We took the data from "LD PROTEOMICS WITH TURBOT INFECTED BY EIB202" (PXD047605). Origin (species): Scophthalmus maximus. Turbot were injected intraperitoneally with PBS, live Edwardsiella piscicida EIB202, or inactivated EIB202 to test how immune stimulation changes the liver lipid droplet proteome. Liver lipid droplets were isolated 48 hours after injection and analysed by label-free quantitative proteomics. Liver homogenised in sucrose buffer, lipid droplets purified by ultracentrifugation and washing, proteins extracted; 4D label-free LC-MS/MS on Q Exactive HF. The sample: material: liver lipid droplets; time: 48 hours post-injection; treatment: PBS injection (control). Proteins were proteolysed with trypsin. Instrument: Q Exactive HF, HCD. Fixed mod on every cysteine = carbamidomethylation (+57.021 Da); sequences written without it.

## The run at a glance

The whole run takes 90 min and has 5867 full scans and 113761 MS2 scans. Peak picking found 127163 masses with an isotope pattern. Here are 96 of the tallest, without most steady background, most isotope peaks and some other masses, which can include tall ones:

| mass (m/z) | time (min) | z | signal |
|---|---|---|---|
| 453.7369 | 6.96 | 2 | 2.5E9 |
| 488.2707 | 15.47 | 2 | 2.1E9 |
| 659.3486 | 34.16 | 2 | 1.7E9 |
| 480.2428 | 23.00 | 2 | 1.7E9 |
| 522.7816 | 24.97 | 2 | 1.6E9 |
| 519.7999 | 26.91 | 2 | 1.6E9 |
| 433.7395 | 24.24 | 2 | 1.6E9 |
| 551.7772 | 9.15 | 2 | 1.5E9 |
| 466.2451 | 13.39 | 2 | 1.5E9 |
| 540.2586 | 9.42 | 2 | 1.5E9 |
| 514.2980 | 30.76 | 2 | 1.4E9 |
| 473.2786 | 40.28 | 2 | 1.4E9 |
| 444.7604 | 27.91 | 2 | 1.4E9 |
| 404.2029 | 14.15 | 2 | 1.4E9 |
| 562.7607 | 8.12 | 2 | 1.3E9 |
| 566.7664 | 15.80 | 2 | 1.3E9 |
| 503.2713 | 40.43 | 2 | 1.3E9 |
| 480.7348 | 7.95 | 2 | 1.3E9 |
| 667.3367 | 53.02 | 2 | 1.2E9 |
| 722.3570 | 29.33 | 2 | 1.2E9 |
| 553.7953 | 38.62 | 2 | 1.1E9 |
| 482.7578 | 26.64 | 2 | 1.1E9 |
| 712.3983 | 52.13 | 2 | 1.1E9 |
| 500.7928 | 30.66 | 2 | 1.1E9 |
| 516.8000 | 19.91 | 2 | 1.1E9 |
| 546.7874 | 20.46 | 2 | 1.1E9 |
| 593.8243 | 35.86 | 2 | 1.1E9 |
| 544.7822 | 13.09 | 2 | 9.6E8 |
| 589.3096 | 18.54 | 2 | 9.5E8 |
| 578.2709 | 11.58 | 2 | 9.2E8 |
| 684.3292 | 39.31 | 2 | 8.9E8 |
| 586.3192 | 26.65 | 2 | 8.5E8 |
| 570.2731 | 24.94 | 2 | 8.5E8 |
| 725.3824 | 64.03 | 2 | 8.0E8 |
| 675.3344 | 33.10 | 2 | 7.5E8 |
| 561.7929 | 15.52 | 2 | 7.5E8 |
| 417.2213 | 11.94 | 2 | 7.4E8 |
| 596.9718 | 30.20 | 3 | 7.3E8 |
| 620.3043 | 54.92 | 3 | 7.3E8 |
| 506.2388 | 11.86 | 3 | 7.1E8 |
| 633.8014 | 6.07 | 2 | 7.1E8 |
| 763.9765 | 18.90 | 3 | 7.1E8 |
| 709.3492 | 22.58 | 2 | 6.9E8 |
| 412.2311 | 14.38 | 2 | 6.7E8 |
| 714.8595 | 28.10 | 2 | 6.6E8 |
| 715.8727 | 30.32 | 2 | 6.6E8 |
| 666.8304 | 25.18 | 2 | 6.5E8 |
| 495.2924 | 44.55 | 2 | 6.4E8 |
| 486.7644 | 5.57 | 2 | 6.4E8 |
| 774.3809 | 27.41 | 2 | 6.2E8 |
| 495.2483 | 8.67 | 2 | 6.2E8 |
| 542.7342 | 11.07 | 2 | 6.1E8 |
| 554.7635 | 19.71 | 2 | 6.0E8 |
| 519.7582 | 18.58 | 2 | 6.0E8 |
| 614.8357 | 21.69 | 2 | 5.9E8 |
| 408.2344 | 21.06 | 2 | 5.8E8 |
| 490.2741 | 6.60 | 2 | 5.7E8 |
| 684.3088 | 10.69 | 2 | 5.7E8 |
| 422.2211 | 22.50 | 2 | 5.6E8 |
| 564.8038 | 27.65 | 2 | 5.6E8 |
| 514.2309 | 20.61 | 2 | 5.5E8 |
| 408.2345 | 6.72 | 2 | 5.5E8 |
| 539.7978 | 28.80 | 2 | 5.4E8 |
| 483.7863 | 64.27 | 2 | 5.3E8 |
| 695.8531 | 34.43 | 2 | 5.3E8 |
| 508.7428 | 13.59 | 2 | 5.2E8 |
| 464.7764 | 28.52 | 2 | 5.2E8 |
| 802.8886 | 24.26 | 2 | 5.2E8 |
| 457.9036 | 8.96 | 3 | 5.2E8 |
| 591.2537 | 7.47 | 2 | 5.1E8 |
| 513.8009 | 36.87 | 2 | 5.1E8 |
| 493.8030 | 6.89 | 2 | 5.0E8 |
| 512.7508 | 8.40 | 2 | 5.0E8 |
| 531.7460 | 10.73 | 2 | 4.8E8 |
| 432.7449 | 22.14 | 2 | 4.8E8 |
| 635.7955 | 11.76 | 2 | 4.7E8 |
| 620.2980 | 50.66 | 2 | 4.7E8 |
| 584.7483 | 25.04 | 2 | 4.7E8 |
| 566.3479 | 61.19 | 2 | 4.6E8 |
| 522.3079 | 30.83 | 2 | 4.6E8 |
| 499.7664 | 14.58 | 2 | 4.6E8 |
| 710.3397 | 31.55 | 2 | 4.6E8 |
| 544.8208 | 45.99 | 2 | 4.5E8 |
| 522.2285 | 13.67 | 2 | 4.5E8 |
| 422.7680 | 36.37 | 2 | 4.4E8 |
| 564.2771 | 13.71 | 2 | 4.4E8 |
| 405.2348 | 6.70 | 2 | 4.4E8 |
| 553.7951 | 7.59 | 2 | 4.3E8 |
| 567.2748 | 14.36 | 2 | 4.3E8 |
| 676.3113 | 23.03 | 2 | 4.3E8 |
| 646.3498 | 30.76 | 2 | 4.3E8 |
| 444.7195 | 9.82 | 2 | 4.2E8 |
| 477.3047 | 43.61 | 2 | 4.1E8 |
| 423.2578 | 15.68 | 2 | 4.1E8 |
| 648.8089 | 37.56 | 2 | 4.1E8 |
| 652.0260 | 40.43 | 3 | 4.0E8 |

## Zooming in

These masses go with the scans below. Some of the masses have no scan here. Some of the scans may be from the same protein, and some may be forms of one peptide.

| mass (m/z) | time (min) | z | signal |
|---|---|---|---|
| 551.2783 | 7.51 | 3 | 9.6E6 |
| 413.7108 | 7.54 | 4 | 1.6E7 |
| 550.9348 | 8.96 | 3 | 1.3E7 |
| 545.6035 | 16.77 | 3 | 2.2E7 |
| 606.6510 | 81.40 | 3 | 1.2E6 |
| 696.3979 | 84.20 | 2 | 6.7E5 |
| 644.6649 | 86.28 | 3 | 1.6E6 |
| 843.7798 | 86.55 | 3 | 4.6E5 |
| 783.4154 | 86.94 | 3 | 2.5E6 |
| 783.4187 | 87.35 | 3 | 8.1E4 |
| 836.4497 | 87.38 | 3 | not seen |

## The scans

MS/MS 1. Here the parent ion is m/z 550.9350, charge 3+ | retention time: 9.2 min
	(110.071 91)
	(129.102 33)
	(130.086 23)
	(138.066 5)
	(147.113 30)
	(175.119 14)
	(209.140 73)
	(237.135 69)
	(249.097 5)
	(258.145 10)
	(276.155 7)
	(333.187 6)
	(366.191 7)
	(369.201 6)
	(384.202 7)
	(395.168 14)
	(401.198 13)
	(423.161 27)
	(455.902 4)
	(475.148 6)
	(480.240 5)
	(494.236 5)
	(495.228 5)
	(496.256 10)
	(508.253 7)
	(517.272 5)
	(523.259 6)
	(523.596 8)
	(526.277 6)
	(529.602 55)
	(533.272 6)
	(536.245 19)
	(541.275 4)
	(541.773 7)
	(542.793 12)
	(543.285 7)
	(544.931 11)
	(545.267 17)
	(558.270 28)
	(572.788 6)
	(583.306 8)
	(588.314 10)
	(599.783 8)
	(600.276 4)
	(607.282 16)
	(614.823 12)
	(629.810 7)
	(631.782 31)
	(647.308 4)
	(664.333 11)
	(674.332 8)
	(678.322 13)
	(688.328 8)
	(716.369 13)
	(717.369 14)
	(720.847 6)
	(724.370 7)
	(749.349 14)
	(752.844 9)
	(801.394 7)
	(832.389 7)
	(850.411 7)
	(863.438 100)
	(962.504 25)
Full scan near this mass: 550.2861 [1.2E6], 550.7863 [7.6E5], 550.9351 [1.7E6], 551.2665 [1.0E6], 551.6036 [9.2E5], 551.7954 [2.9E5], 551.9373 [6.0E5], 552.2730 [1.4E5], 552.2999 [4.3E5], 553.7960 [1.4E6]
Peak labels: 147.113: y1 +K | 276.155: y2 +E | 664.333: y5 +QM(ox)I | 801.394: y6 +H | 401.198: y6 2+ | 614.823: y11 2+ | 455.902: y12 3+ +H | 423.161: b4 | 536.245: b5 +L | 607.282: b6 +A | 678.322: b7 +A | 749.349: b8 +A | 850.411: b9 +T | 494.236: b10 2+ +H | 558.270: b11 2+ +Q | 631.782: b12 2+ +M(ox) | 688.328: b13 2+ +I | 752.844: b14 2+ +E | 129.102: y1-H2O | 130.086: y1-NH3 | 258.145: y2-H2O | 647.308: y5-NH3 | 369.201: y6-CH4SO 2+ | 832.389: b9-H2O | 395.168: a4 | 508.253: a5 | 529.602: precursor-CH4SO 3+ | 544.931: precursor-H2O 3+ | 545.267: precursor-NH3 3+ | 110.071: Imm-H
Plausible peptides: {"(pyro)-QSSHLAAATHQM(ox)IEK": "99%"}
Another precursor seems to contribute: HVFQAEVNR (2+), giving 175.119: y1 | 237.135: b2 | 384.202: b3 | 517.272: y4 | 588.314: y5 | 716.369: y6 | 863.438: y7 | 962.504: y8

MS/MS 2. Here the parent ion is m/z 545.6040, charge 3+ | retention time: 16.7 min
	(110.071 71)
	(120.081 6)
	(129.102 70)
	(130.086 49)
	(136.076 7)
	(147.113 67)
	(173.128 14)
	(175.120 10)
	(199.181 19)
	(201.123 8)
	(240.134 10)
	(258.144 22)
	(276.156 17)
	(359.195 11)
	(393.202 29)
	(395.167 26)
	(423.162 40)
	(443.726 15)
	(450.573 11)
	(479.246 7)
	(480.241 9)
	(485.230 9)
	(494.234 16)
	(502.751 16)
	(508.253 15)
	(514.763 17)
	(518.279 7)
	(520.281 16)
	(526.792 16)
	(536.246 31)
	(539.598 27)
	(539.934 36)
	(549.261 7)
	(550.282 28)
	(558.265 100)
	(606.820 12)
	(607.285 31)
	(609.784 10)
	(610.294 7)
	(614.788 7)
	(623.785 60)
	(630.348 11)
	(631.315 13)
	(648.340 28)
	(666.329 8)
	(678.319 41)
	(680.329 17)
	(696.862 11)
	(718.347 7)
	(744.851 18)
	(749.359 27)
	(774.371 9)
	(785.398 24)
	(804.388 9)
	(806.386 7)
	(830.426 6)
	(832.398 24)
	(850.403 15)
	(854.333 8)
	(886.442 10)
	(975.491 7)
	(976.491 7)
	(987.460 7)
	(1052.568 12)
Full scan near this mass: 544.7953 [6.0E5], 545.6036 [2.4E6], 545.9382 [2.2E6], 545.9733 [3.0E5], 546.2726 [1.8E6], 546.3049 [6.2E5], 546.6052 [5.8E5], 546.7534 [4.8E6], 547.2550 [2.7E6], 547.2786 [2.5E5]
Against scan 1, the neutral mass is about 15.99 Da lighter. The peaks in common include that scan's b6, b7, b8, b9, b10 2+, b11 2+, y1 and y2. Shifted by that mass, divided by the ion's charge: that scan's b12 2+ to 623.785, b13 2+ to 680.329, b14 2+ to 744.851, y5 to 648.340, y6 to 785.398.
Peak labels: 147.113: y1 +K | 276.156: y2 +E | 520.281: y4 +MI | 648.340: y5 +Q | 785.398: y6 +H | 393.202: y6 2+ | 886.442: y7 +T | 443.726: y7 2+ | 479.246: y8 2+ +A | 514.763: y9 2+ +A | 550.282: y10 2+ +A | 606.820: y11 2+ +L | 450.573: y12 3+ +H | 423.162: b4 | 536.246: b5 +L | 607.285: b6 +A | 678.319: b7 +A | 749.359: b8 +A | 850.403: b9 +T | 987.460: b10 +H | 494.234: b10 2+ | 558.265: b11 2+ +Q | 623.785: b12 2+ +M | 680.329: b13 2+ +I | 744.851: b14 2+ +E | 129.102: y1-H2O | 130.086: y1-NH3 | 258.144: y2-H2O | 631.315: y5-NH3 | 832.398: b9-H2O | 485.230: b10-H2O 2+ | 549.261: b11-H2O 2+ | 614.788: b12-H2O 2+ | 395.167: a4 | 508.253: a5 | 539.598: precursor-H2O 3+ | 539.934: precursor-NH3 3+ | 110.071: Imm-H
Plausible peptides: {"(pyro)-QSSHLAAATHQMIEK": "99%"}

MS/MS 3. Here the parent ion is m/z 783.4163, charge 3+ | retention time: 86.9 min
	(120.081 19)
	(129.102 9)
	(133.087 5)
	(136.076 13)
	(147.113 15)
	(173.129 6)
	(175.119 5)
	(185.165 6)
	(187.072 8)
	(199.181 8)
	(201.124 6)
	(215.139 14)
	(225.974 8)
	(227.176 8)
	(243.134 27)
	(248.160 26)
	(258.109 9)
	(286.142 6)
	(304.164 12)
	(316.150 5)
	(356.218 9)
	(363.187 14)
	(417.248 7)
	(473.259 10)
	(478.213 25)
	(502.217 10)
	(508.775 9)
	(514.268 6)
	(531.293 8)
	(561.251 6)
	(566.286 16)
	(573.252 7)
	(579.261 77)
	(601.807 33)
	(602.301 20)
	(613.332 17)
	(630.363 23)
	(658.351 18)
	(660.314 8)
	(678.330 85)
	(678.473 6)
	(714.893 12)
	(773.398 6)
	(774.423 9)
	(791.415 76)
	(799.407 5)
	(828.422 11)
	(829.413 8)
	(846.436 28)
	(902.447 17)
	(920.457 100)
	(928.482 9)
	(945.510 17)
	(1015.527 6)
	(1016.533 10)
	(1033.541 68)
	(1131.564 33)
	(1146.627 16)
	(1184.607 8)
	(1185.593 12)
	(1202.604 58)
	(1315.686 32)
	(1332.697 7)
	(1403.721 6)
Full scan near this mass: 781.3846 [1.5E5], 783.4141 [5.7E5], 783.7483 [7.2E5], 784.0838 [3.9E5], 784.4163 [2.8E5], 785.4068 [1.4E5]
Peak labels: 147.113: y1 +K | 248.160: y2 +T | 363.187: y3 +D | 478.213: y4 +D | 579.261: y5 +T | 678.330: y6 +V | 791.415: y7 +L | 920.457: y8 +E | 1033.541: y9 +L | 1146.627: y10 +L | 1332.697: y12 +DA | 1403.721: y13 +A | 304.164: b3 +FGV | 417.248: b4 +L | 531.293: b5 +N | 630.363: b6 +V | 846.436: b8 +SE | 945.510: b9 +V | 1016.533: b10 +A | 1131.564: b11 +D | 1202.604: b12 +A | 1315.686: b13 +L | 129.102: y1-H2O | 561.251: y5-H2O | 660.314: y6-H2O | 773.398: y7-H2O | 902.447: y8-H2O | 1015.527: y9-H2O | 514.268: b5-NH3 | 613.332: b6-NH3 | 828.422: b8-H2O | 829.413: b8-NH3 | 928.482: b9-NH3 | 1184.607: b12-H2O | 1185.593: b12-NH3 | 173.129: internal-VT-CO | 187.072: internal-AD | 199.181: internal-LL-CO | 201.124: internal-VT | 215.139: internal-LE-CO | 227.176: internal-LL | 243.134: internal-LE | 258.109: internal-ADA | 286.142: internal-VAD | 316.150: internal-VSE | 356.218: internal-LLE | 120.081: Imm-F
Plausible peptides: {"FGVLNVSEVADALLELVTDDTK": "98%"}

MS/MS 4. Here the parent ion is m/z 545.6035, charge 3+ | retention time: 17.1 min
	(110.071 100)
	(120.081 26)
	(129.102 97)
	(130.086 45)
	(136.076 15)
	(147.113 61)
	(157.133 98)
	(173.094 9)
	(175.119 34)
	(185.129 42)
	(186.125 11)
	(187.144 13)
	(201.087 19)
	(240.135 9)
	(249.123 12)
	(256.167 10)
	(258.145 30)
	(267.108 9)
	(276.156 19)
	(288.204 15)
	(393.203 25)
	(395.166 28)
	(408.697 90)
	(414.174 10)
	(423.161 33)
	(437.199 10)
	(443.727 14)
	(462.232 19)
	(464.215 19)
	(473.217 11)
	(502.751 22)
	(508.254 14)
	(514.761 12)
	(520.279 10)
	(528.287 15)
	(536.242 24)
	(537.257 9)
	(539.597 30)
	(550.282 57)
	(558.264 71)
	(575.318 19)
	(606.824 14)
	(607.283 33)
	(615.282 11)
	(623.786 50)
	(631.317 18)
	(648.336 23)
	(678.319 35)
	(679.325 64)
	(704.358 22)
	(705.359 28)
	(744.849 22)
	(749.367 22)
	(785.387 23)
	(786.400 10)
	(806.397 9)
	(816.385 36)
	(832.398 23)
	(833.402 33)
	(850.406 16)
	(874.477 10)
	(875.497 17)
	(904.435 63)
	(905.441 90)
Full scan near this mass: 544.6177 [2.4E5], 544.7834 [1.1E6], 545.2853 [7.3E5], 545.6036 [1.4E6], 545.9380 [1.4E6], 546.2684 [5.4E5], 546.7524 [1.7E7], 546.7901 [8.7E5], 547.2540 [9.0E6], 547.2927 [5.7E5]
Same precursor as scan 2 and at about the same time. Recurring here: that scan's y4, y5, y6, y6 2+, y7 2+, y9 2+, y10 2+ and y11 2+.
Peak labels: 147.113: y1 +K | 276.156: y2 +E | 520.279: y4 +MI | 648.336: y5 +Q | 785.387: y6 +H | 393.203: y6 2+ | 443.727: y7 2+ +T | 514.761: y9 2+ +AA | 550.282: y10 2+ +A | 606.824: y11 2+ +L | 423.161: b4 | 536.242: b5 +L | 607.283: b6 +A | 678.319: b7 +A | 749.367: b8 +A | 850.406: b9 +T | 558.264: b11 2+ +HQ | 623.786: b12 2+ +M | 744.849: b14 2+ +IE | 129.102: y1-H2O | 130.086: y1-NH3 | 258.145: y2-H2O | 631.317: y5-NH3 | 832.398: b9-H2O | 395.166: a4 | 508.254: a5 | 539.597: precursor-H2O 3+ | 157.133: internal-LA-CO | 173.094: internal-AT | 185.129: internal-LA | 256.167: internal-LAA | 110.071: Imm-H
Plausible peptides: {"(pyro)-QSSHLAAATHQMIEK": "99%"}

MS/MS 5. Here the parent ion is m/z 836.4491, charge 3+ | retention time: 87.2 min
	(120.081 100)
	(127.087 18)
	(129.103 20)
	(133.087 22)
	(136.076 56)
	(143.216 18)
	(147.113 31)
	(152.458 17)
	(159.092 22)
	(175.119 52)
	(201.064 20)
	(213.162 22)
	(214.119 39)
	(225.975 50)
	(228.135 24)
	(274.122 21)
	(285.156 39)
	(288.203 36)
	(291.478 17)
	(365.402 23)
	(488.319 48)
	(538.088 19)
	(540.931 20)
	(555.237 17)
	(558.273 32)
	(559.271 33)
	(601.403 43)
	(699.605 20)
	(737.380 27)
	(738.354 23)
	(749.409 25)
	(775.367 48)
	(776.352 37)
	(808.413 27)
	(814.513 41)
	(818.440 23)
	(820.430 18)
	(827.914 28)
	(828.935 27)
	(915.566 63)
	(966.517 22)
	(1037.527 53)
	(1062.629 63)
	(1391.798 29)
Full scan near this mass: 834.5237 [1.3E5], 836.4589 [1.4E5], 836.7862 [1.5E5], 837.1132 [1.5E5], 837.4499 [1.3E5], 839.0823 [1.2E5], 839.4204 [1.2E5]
Peak labels: 175.119: y1 +R | 288.203: y2 +L | 488.319: y4 +SI | 601.403: y5 +L | 814.513: y7 +NV | 915.566: y8 +T | 1062.629: y9 +F | 1391.798: y12 +TDL | 214.119: b2 +VN | 285.156: b3 +A | 558.273: b5 +LC | 213.162: internal-VL | 228.135: internal-VQ | 274.122: internal-LC | 120.081: Imm-F
Plausible peptides: {"VNALCPSFVQTDLFTNVLSILR": "99%"}

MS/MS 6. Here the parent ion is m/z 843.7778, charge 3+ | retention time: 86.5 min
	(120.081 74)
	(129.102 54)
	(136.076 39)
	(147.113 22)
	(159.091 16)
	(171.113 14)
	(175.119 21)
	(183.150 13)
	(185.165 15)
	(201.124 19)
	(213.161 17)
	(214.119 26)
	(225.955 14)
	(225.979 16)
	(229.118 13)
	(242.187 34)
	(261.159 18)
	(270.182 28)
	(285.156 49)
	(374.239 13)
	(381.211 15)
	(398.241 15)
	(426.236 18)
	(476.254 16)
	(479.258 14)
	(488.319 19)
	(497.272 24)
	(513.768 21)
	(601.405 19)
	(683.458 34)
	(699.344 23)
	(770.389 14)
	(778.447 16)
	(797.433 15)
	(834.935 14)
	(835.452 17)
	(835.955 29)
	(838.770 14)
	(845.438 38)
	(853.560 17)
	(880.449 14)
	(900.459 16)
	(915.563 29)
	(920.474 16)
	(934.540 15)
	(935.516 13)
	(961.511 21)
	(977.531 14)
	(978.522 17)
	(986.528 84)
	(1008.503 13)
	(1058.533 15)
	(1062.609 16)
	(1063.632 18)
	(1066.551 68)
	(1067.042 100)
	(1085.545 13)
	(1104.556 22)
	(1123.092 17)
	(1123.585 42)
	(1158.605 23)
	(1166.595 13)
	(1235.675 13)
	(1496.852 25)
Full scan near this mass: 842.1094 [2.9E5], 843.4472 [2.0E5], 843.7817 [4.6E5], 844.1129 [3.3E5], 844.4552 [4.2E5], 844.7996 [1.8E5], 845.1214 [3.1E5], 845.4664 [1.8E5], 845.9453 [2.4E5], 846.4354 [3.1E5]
Peak labels: 175.119: y1 +R | 488.319: y4 +SIL | 601.405: y5 +L | 915.563: y8 +TNV | 986.528: y17 2+ | 1066.551: y18 2+ +C | 1123.092: y19 2+ +L | 1158.605: y20 2+ +A | 214.119: b2 +VN | 285.156: b3 +A | 398.241: b4 +L | 977.531: y17-H2O 2+ | 381.211: b4-NH3 | 476.254: internal-FVQT | 120.081: Imm-F | 1123.585: y19 2+ 13C
Plausible peptides: {"VNALCPSFVQTDLFTNVLSILR + a sodium ion in place of a proton (+21.982 Da) (site open)": "40%", "none of these": "60%"}

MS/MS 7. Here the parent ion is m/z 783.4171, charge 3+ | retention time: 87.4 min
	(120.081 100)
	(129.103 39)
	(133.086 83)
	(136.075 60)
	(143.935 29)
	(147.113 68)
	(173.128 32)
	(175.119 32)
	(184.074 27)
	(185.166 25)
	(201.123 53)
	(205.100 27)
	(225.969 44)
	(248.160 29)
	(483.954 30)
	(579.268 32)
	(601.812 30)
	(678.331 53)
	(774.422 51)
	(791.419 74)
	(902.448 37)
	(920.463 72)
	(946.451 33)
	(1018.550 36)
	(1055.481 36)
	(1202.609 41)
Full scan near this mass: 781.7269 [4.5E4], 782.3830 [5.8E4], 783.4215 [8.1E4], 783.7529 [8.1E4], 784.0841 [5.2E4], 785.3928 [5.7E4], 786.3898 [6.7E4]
Same precursor as scan 3 and at about the same time. Shared peaks include scan 3's b12, y1, y2, y5, y6, y7 and y8.
Peak labels: 147.113: y1 +K | 248.160: y2 +T | 579.268: y5 +TDD | 678.331: y6 +V | 791.419: y7 +L | 920.463: y8 +E | 205.100: b2 +FG | 1202.609: b12 | 129.103: y1-H2O | 902.448: y8-H2O | 173.128: internal-VT-CO | 201.123: internal-VT | 120.081: Imm-F
Plausible peptides: {"FGVLNVSEVADALLELVTDDTK": "90%"}

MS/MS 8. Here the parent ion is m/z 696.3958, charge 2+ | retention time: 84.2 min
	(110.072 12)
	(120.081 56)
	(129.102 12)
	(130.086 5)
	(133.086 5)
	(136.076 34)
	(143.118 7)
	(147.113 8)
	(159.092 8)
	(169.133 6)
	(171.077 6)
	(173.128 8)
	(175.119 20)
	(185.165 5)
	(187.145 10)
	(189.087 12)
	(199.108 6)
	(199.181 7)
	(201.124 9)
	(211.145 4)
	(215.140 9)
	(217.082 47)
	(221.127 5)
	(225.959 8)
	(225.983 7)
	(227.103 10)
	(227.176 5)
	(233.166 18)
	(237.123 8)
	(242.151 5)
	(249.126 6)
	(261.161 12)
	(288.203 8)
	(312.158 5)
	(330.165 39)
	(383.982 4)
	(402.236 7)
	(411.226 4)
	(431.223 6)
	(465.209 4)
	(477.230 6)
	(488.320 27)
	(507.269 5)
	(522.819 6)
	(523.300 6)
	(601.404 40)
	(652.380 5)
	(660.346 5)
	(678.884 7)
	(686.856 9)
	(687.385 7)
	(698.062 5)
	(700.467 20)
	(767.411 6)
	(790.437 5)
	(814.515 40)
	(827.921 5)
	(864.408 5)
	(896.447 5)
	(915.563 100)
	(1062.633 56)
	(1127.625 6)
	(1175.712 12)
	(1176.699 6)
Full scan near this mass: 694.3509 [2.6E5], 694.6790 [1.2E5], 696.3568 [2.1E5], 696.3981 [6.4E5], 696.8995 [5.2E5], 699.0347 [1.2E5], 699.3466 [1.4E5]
Against scan 5, the neutral mass is about 1115.55 Da lighter. Shared peaks include that scan's y1, y2, y4, y5, y7, y8 and y9.
Peak labels: 175.119: y1 +R | 288.203: y2 +L | 488.320: y4 +SI | 601.404: y5 +L | 700.467: y6 +V | 814.515: y7 +N | 915.563: y8 +T | 1062.633: y9 +F | 1175.712: y10 +L | 217.082: b2 +TD | 330.165: b3 +L | 477.230: b4 +F | 522.819: y9-H2O 2+ | 523.300: y9-NH3 2+ | 312.158: b3-H2O | 189.087: a2 | 173.128: internal-LS-CO | 199.181: internal-IL-CO | 201.124: internal-LS | 221.127: internal-FT-CO | 227.176: internal-IL | 233.166: internal-LF-CO | 249.126: internal-FT | 261.161: internal-LF | 120.081: Imm-F
Plausible peptides: {"TDLFTNVLSILR": "99%"}

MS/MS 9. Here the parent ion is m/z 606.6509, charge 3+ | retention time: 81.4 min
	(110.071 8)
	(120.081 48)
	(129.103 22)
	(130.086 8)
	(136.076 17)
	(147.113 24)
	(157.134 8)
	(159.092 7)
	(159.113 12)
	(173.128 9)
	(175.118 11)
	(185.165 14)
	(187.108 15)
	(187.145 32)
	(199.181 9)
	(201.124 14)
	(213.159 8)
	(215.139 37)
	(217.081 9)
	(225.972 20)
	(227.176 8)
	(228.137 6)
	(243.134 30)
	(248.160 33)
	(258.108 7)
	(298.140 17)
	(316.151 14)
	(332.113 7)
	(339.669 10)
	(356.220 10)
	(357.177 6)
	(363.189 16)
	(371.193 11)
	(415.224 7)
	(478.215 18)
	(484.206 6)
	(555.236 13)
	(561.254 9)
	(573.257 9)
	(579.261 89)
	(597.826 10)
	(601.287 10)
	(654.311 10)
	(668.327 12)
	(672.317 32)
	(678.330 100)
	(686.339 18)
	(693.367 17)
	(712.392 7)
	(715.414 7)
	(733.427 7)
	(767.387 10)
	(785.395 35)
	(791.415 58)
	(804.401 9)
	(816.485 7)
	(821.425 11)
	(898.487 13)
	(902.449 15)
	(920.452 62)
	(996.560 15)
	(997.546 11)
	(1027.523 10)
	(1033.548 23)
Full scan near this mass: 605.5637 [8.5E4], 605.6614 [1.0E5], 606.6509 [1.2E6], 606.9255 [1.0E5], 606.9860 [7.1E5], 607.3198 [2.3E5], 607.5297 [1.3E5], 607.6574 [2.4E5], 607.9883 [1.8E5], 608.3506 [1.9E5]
Against scan 3, this peptide measures about 530.30 Da lighter. Recurring here: scan 3's y2, y3, y4, y5, y6, y7, y8 and y9. Moved by the same mass: scan 3's b9 to 415.224 (b4 here), b12 to 672.317 (b7 here), b13 to 785.395 (b8 here).
Peak labels: 147.113: y1 +K | 248.160: y2 +T | 363.189: y3 +D | 478.215: y4 +D | 579.261: y5 +T | 678.330: y6 +V | 339.669: y6 2+ | 791.415: y7 +L | 920.452: y8 +E | 1033.548: y9 +L | 187.108: b2 +VS | 316.151: b3 +E | 415.224: b4 +V | 601.287: b6 +AD | 672.317: b7 +A | 785.395: b8 +L | 898.487: b9 +L | 1027.523: b10 +E | 129.103: y1-H2O | 130.086: y1-NH3 | 561.254: y5-H2O | 902.449: y8-H2O | 693.367: y13-H2O 2+ | 298.140: b3-H2O | 654.311: b7-H2O | 767.387: b8-H2O | 159.113: a2 | 173.128: internal-VT-CO | 185.165: internal-LV-CO | 199.181: internal-LL-CO | 201.124: internal-VT | 213.159: internal-LV | 215.139: internal-LE-CO | 217.081: internal-SE | 227.176: internal-LL | 243.134: internal-LE | 258.108: internal-ADA | 356.220: internal-LLE | 357.177: internal-VADA | 371.193: internal-ADAL
Plausible peptides: {"VSEVADALLELVTDDTK": "99%"}

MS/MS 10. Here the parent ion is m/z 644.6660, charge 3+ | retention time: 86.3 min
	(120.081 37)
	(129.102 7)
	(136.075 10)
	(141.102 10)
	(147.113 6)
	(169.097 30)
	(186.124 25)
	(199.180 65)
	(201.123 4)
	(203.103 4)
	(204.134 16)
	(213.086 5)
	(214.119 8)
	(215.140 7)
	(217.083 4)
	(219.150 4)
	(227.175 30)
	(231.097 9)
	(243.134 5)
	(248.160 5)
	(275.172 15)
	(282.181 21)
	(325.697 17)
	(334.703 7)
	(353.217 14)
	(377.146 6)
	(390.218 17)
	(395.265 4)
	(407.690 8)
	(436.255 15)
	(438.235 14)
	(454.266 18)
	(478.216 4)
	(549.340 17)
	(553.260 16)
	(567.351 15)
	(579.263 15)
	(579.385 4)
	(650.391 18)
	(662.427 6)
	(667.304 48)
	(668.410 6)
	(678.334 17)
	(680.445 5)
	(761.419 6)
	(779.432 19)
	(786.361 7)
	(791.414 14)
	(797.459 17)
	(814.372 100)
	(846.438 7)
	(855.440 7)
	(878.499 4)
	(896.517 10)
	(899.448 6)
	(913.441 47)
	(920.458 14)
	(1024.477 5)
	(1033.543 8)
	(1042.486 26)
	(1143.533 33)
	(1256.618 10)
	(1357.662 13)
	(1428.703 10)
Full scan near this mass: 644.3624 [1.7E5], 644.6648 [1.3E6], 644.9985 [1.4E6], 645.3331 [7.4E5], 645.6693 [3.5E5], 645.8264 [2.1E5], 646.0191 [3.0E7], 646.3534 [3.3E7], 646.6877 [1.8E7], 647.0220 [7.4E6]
Against scan 9, the neutral mass is about 114.05 Da heavier. Recurring here: that scan's y1, y2, y4, y5, y6, y7, y8 and y9. Shifted by that mass: that scan's b7 to 786.361 (b8 here), b8 to 899.448 (b9 here).
Peak labels: 147.113: y1 +K | 248.160: y2 +T | 478.216: y4 +DD | 579.263: y5 +T | 678.334: y6 +V | 791.414: y7 +L | 920.458: y8 +E | 1033.543: y9 +L | 214.119: b2 +NV | 786.361: b8 | 899.448: b9 +L | 129.102: y1-H2O | 231.097: y4-NH3 2+ | 186.124: a2
Plausible peptides: {"NVSEVADALLELVTDDTK": "90%"}

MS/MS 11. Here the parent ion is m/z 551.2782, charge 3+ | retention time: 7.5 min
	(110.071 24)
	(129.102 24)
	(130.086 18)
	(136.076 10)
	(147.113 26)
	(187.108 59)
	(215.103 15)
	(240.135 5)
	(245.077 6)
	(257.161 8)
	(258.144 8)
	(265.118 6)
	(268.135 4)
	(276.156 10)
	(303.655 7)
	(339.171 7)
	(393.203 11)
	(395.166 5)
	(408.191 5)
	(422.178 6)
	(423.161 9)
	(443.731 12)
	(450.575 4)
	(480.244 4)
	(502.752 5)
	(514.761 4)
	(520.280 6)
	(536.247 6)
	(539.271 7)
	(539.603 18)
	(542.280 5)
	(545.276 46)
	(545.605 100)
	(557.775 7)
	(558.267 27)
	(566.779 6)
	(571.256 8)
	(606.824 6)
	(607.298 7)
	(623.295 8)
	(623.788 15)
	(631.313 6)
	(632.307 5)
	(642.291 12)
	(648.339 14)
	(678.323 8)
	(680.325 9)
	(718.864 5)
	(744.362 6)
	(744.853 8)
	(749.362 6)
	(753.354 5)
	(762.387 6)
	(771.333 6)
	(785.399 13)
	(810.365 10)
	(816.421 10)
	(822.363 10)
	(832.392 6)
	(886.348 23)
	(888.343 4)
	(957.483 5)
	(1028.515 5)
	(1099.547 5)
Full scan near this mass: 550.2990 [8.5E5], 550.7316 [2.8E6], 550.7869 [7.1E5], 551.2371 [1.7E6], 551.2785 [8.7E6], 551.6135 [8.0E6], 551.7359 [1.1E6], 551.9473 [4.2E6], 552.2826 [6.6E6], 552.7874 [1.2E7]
Relative to scan 2, the neutral mass is about 17.02 Da heavier. The peaks in common include scan 2's y4, y5, y6, y6 2+, y7 2+, y9 2+, y11 2+ and y12 3+. Moved by the same mass, divided by the ion's charge: that scan's b10 2+ to 502.752, b11 2+ to 566.779, b12 2+ to 632.307, b14 2+ to 753.354.
Peak labels: 147.113: y1 +K | 276.156: y2 +E | 520.280: y4 +MI | 648.339: y5 +Q | 785.399: y6 +H | 393.203: y6 2+ | 443.731: y7 2+ +T | 957.483: y8 +A | 1028.515: y9 +A | 514.761: y9 2+ | 1099.547: y10 +A | 606.824: y11 2+ +L | 450.575: y12 3+ +H | 718.864: y13 2+ +S | 762.387: y14 2+ +S | 502.752: b10 2+ | 566.779: b11 2+ +Q | 632.307: b12 2+ +M | 753.354: b14 2+ +IE | 129.102: y1-H2O | 130.086: y1-NH3 | 258.144: y2-H2O | 631.313: y5-NH3 | 422.178: b4-H2O | 423.161: b4-NH3 | 536.247: b5-NH3 | 268.135: b5-H2O 2+ | 303.655: b6-H2O 2+ | 678.323: b7-NH3 | 339.171: b7-H2O 2+ | 749.362: b8-NH3 | 557.775: b11-H2O 2+ | 558.267: b11-NH3 2+ | 623.295: b12-H2O 2+ | 623.788: b12-NH3 2+ | 680.325: b13-NH3 2+ | 744.362: b14-H2O 2+ | 744.853: b14-NH3 2+ | 545.276: precursor-H2O 3+ | 545.605: precursor-NH3 3+ | 110.071: Imm-H
Plausible peptides: {"QSSHLAAATHQMIEK": "99%"}
Another precursor seems to contribute: DVDEAYM(ox)NK (2+), giving 215.103: b2 | 408.191: y3 | 571.256: y4 | 642.291: y5 | 771.333: y6

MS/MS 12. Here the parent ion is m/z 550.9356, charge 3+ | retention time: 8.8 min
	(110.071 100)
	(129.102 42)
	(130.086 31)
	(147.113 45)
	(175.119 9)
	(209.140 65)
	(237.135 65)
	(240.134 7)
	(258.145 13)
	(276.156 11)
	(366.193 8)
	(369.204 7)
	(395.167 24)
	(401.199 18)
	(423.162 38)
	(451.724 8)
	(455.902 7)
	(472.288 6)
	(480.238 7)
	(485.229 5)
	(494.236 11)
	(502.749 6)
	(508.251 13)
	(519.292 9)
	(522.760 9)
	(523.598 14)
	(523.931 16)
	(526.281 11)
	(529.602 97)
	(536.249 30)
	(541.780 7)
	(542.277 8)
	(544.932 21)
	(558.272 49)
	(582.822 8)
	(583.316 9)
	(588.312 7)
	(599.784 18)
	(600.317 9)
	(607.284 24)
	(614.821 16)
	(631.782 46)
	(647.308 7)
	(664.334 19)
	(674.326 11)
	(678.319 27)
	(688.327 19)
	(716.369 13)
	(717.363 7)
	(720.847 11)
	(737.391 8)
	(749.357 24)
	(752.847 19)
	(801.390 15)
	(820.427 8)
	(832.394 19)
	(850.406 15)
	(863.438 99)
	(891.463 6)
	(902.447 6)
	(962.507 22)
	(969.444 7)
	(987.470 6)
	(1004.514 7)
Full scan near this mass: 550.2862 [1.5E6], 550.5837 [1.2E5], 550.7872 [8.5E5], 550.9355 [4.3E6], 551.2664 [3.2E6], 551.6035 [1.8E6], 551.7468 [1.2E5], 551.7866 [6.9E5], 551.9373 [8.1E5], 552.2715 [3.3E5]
Same precursor as scan 1 and at about the same time. Shared peaks include that scan's b14 2+, y1, y2, y5, y6, y6 2+, y11 2+ and y12 3+.
Peak labels: 147.113: y1 +K | 276.156: y2 +E | 664.334: y5 +QM(ox)I | 801.390: y6 +H | 401.199: y6 2+ | 902.447: y7 +T | 451.724: y7 2+ | 522.760: y9 2+ +AA | 614.821: y11 2+ +LA | 455.902: y12 3+ +H | 423.162: b4 | 536.249: b5 +L | 607.284: b6 +A | 678.319: b7 +A | 749.357: b8 +A | 850.406: b9 +T | 987.470: b10 +H | 494.236: b10 2+ | 631.782: b12 2+ +QM(ox) | 688.327: b13 2+ +I | 752.847: b14 2+ +E | 129.102: y1-H2O | 130.086: y1-NH3 | 258.145: y2-H2O | 647.308: y5-NH3 | 737.391: y6-CH4SO | 369.204: y6-CH4SO 2+ | 582.822: y11-CH4SO 2+ | 832.394: b9-H2O | 485.229: b10-H2O 2+ | 395.167: a4 | 508.251: a5 | 529.602: precursor-CH4SO 3+ | 544.932: precursor-H2O 3+ | 110.071: Imm-H
Plausible peptides: {"(pyro)-QSSHLAAATHQM(ox)IEK": "99%"}
Another precursor seems to contribute: HVFQAEVNR (2+), giving 175.119: y1 | 237.135: b2 | 588.312: y5 | 716.369: y6 | 863.438: y7 | 962.507: y8

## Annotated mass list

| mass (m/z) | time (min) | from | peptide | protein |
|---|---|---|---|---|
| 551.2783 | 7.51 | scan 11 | QSSHLAAATHQMIEK | 15-hydroxyprostaglandin dehydrogenase [NAD(+)] (A0A2U9B7U9) |
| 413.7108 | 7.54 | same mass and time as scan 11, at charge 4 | QSSHLAAATHQMIEK | 15-hydroxyprostaglandin dehydrogenase [NAD(+)] (A0A2U9B7U9) |
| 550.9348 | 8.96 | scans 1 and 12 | (pyro)-QSSHLAAATHQM(ox)IEK | 15-hydroxyprostaglandin dehydrogenase [NAD(+)] (A0A2U9B7U9) |
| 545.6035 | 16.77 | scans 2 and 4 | (pyro)-QSSHLAAATHQMIEK | 15-hydroxyprostaglandin dehydrogenase [NAD(+)] (A0A2U9B7U9) |
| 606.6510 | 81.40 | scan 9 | VSEVADALLELVTDDTK | 15-hydroxyprostaglandin dehydrogenase [NAD(+)] (A0A2U9B7U9) |
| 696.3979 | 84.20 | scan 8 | TDLFTNVLSILR | 15-hydroxyprostaglandin dehydrogenase [NAD(+)] (A0A2U9B7U9) |
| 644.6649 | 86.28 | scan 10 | NVSEVADALLELVTDDTK | 15-hydroxyprostaglandin dehydrogenase [NAD(+)] (A0A2U9B7U9) |
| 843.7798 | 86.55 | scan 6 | VNALCPSFVQTDLFTNVLSILR and a sodium ion in place of a proton (+21.982 Da), position not fixed by the fragments (only a guess) | 15-hydroxyprostaglandin dehydrogenase [NAD(+)] (A0A2U9B7U9), if the peptide is right |
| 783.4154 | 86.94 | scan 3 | FGVLNVSEVADALLELVTDDTK | 15-hydroxyprostaglandin dehydrogenase [NAD(+)] (A0A2U9B7U9) |
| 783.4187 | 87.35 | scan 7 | FGVLNVSEVADALLELVTDDTK | 15-hydroxyprostaglandin dehydrogenase [NAD(+)] (A0A2U9B7U9) |
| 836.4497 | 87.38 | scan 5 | VNALCPSFVQTDLFTNVLSILR | 15-hydroxyprostaglandin dehydrogenase [NAD(+)] (A0A2U9B7U9) |

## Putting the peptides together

- Scans 1, 2, 3, 4, 5, 7, 8, 9, 10, 11 and 12: 6 peptides of 15-hydroxyprostaglandin dehydrogenase [NAD(+)] (zgc:56585, A0A2U9B7U9). These scans cover residues 178-236 of its 258 residues. Scan 6 may belong here too.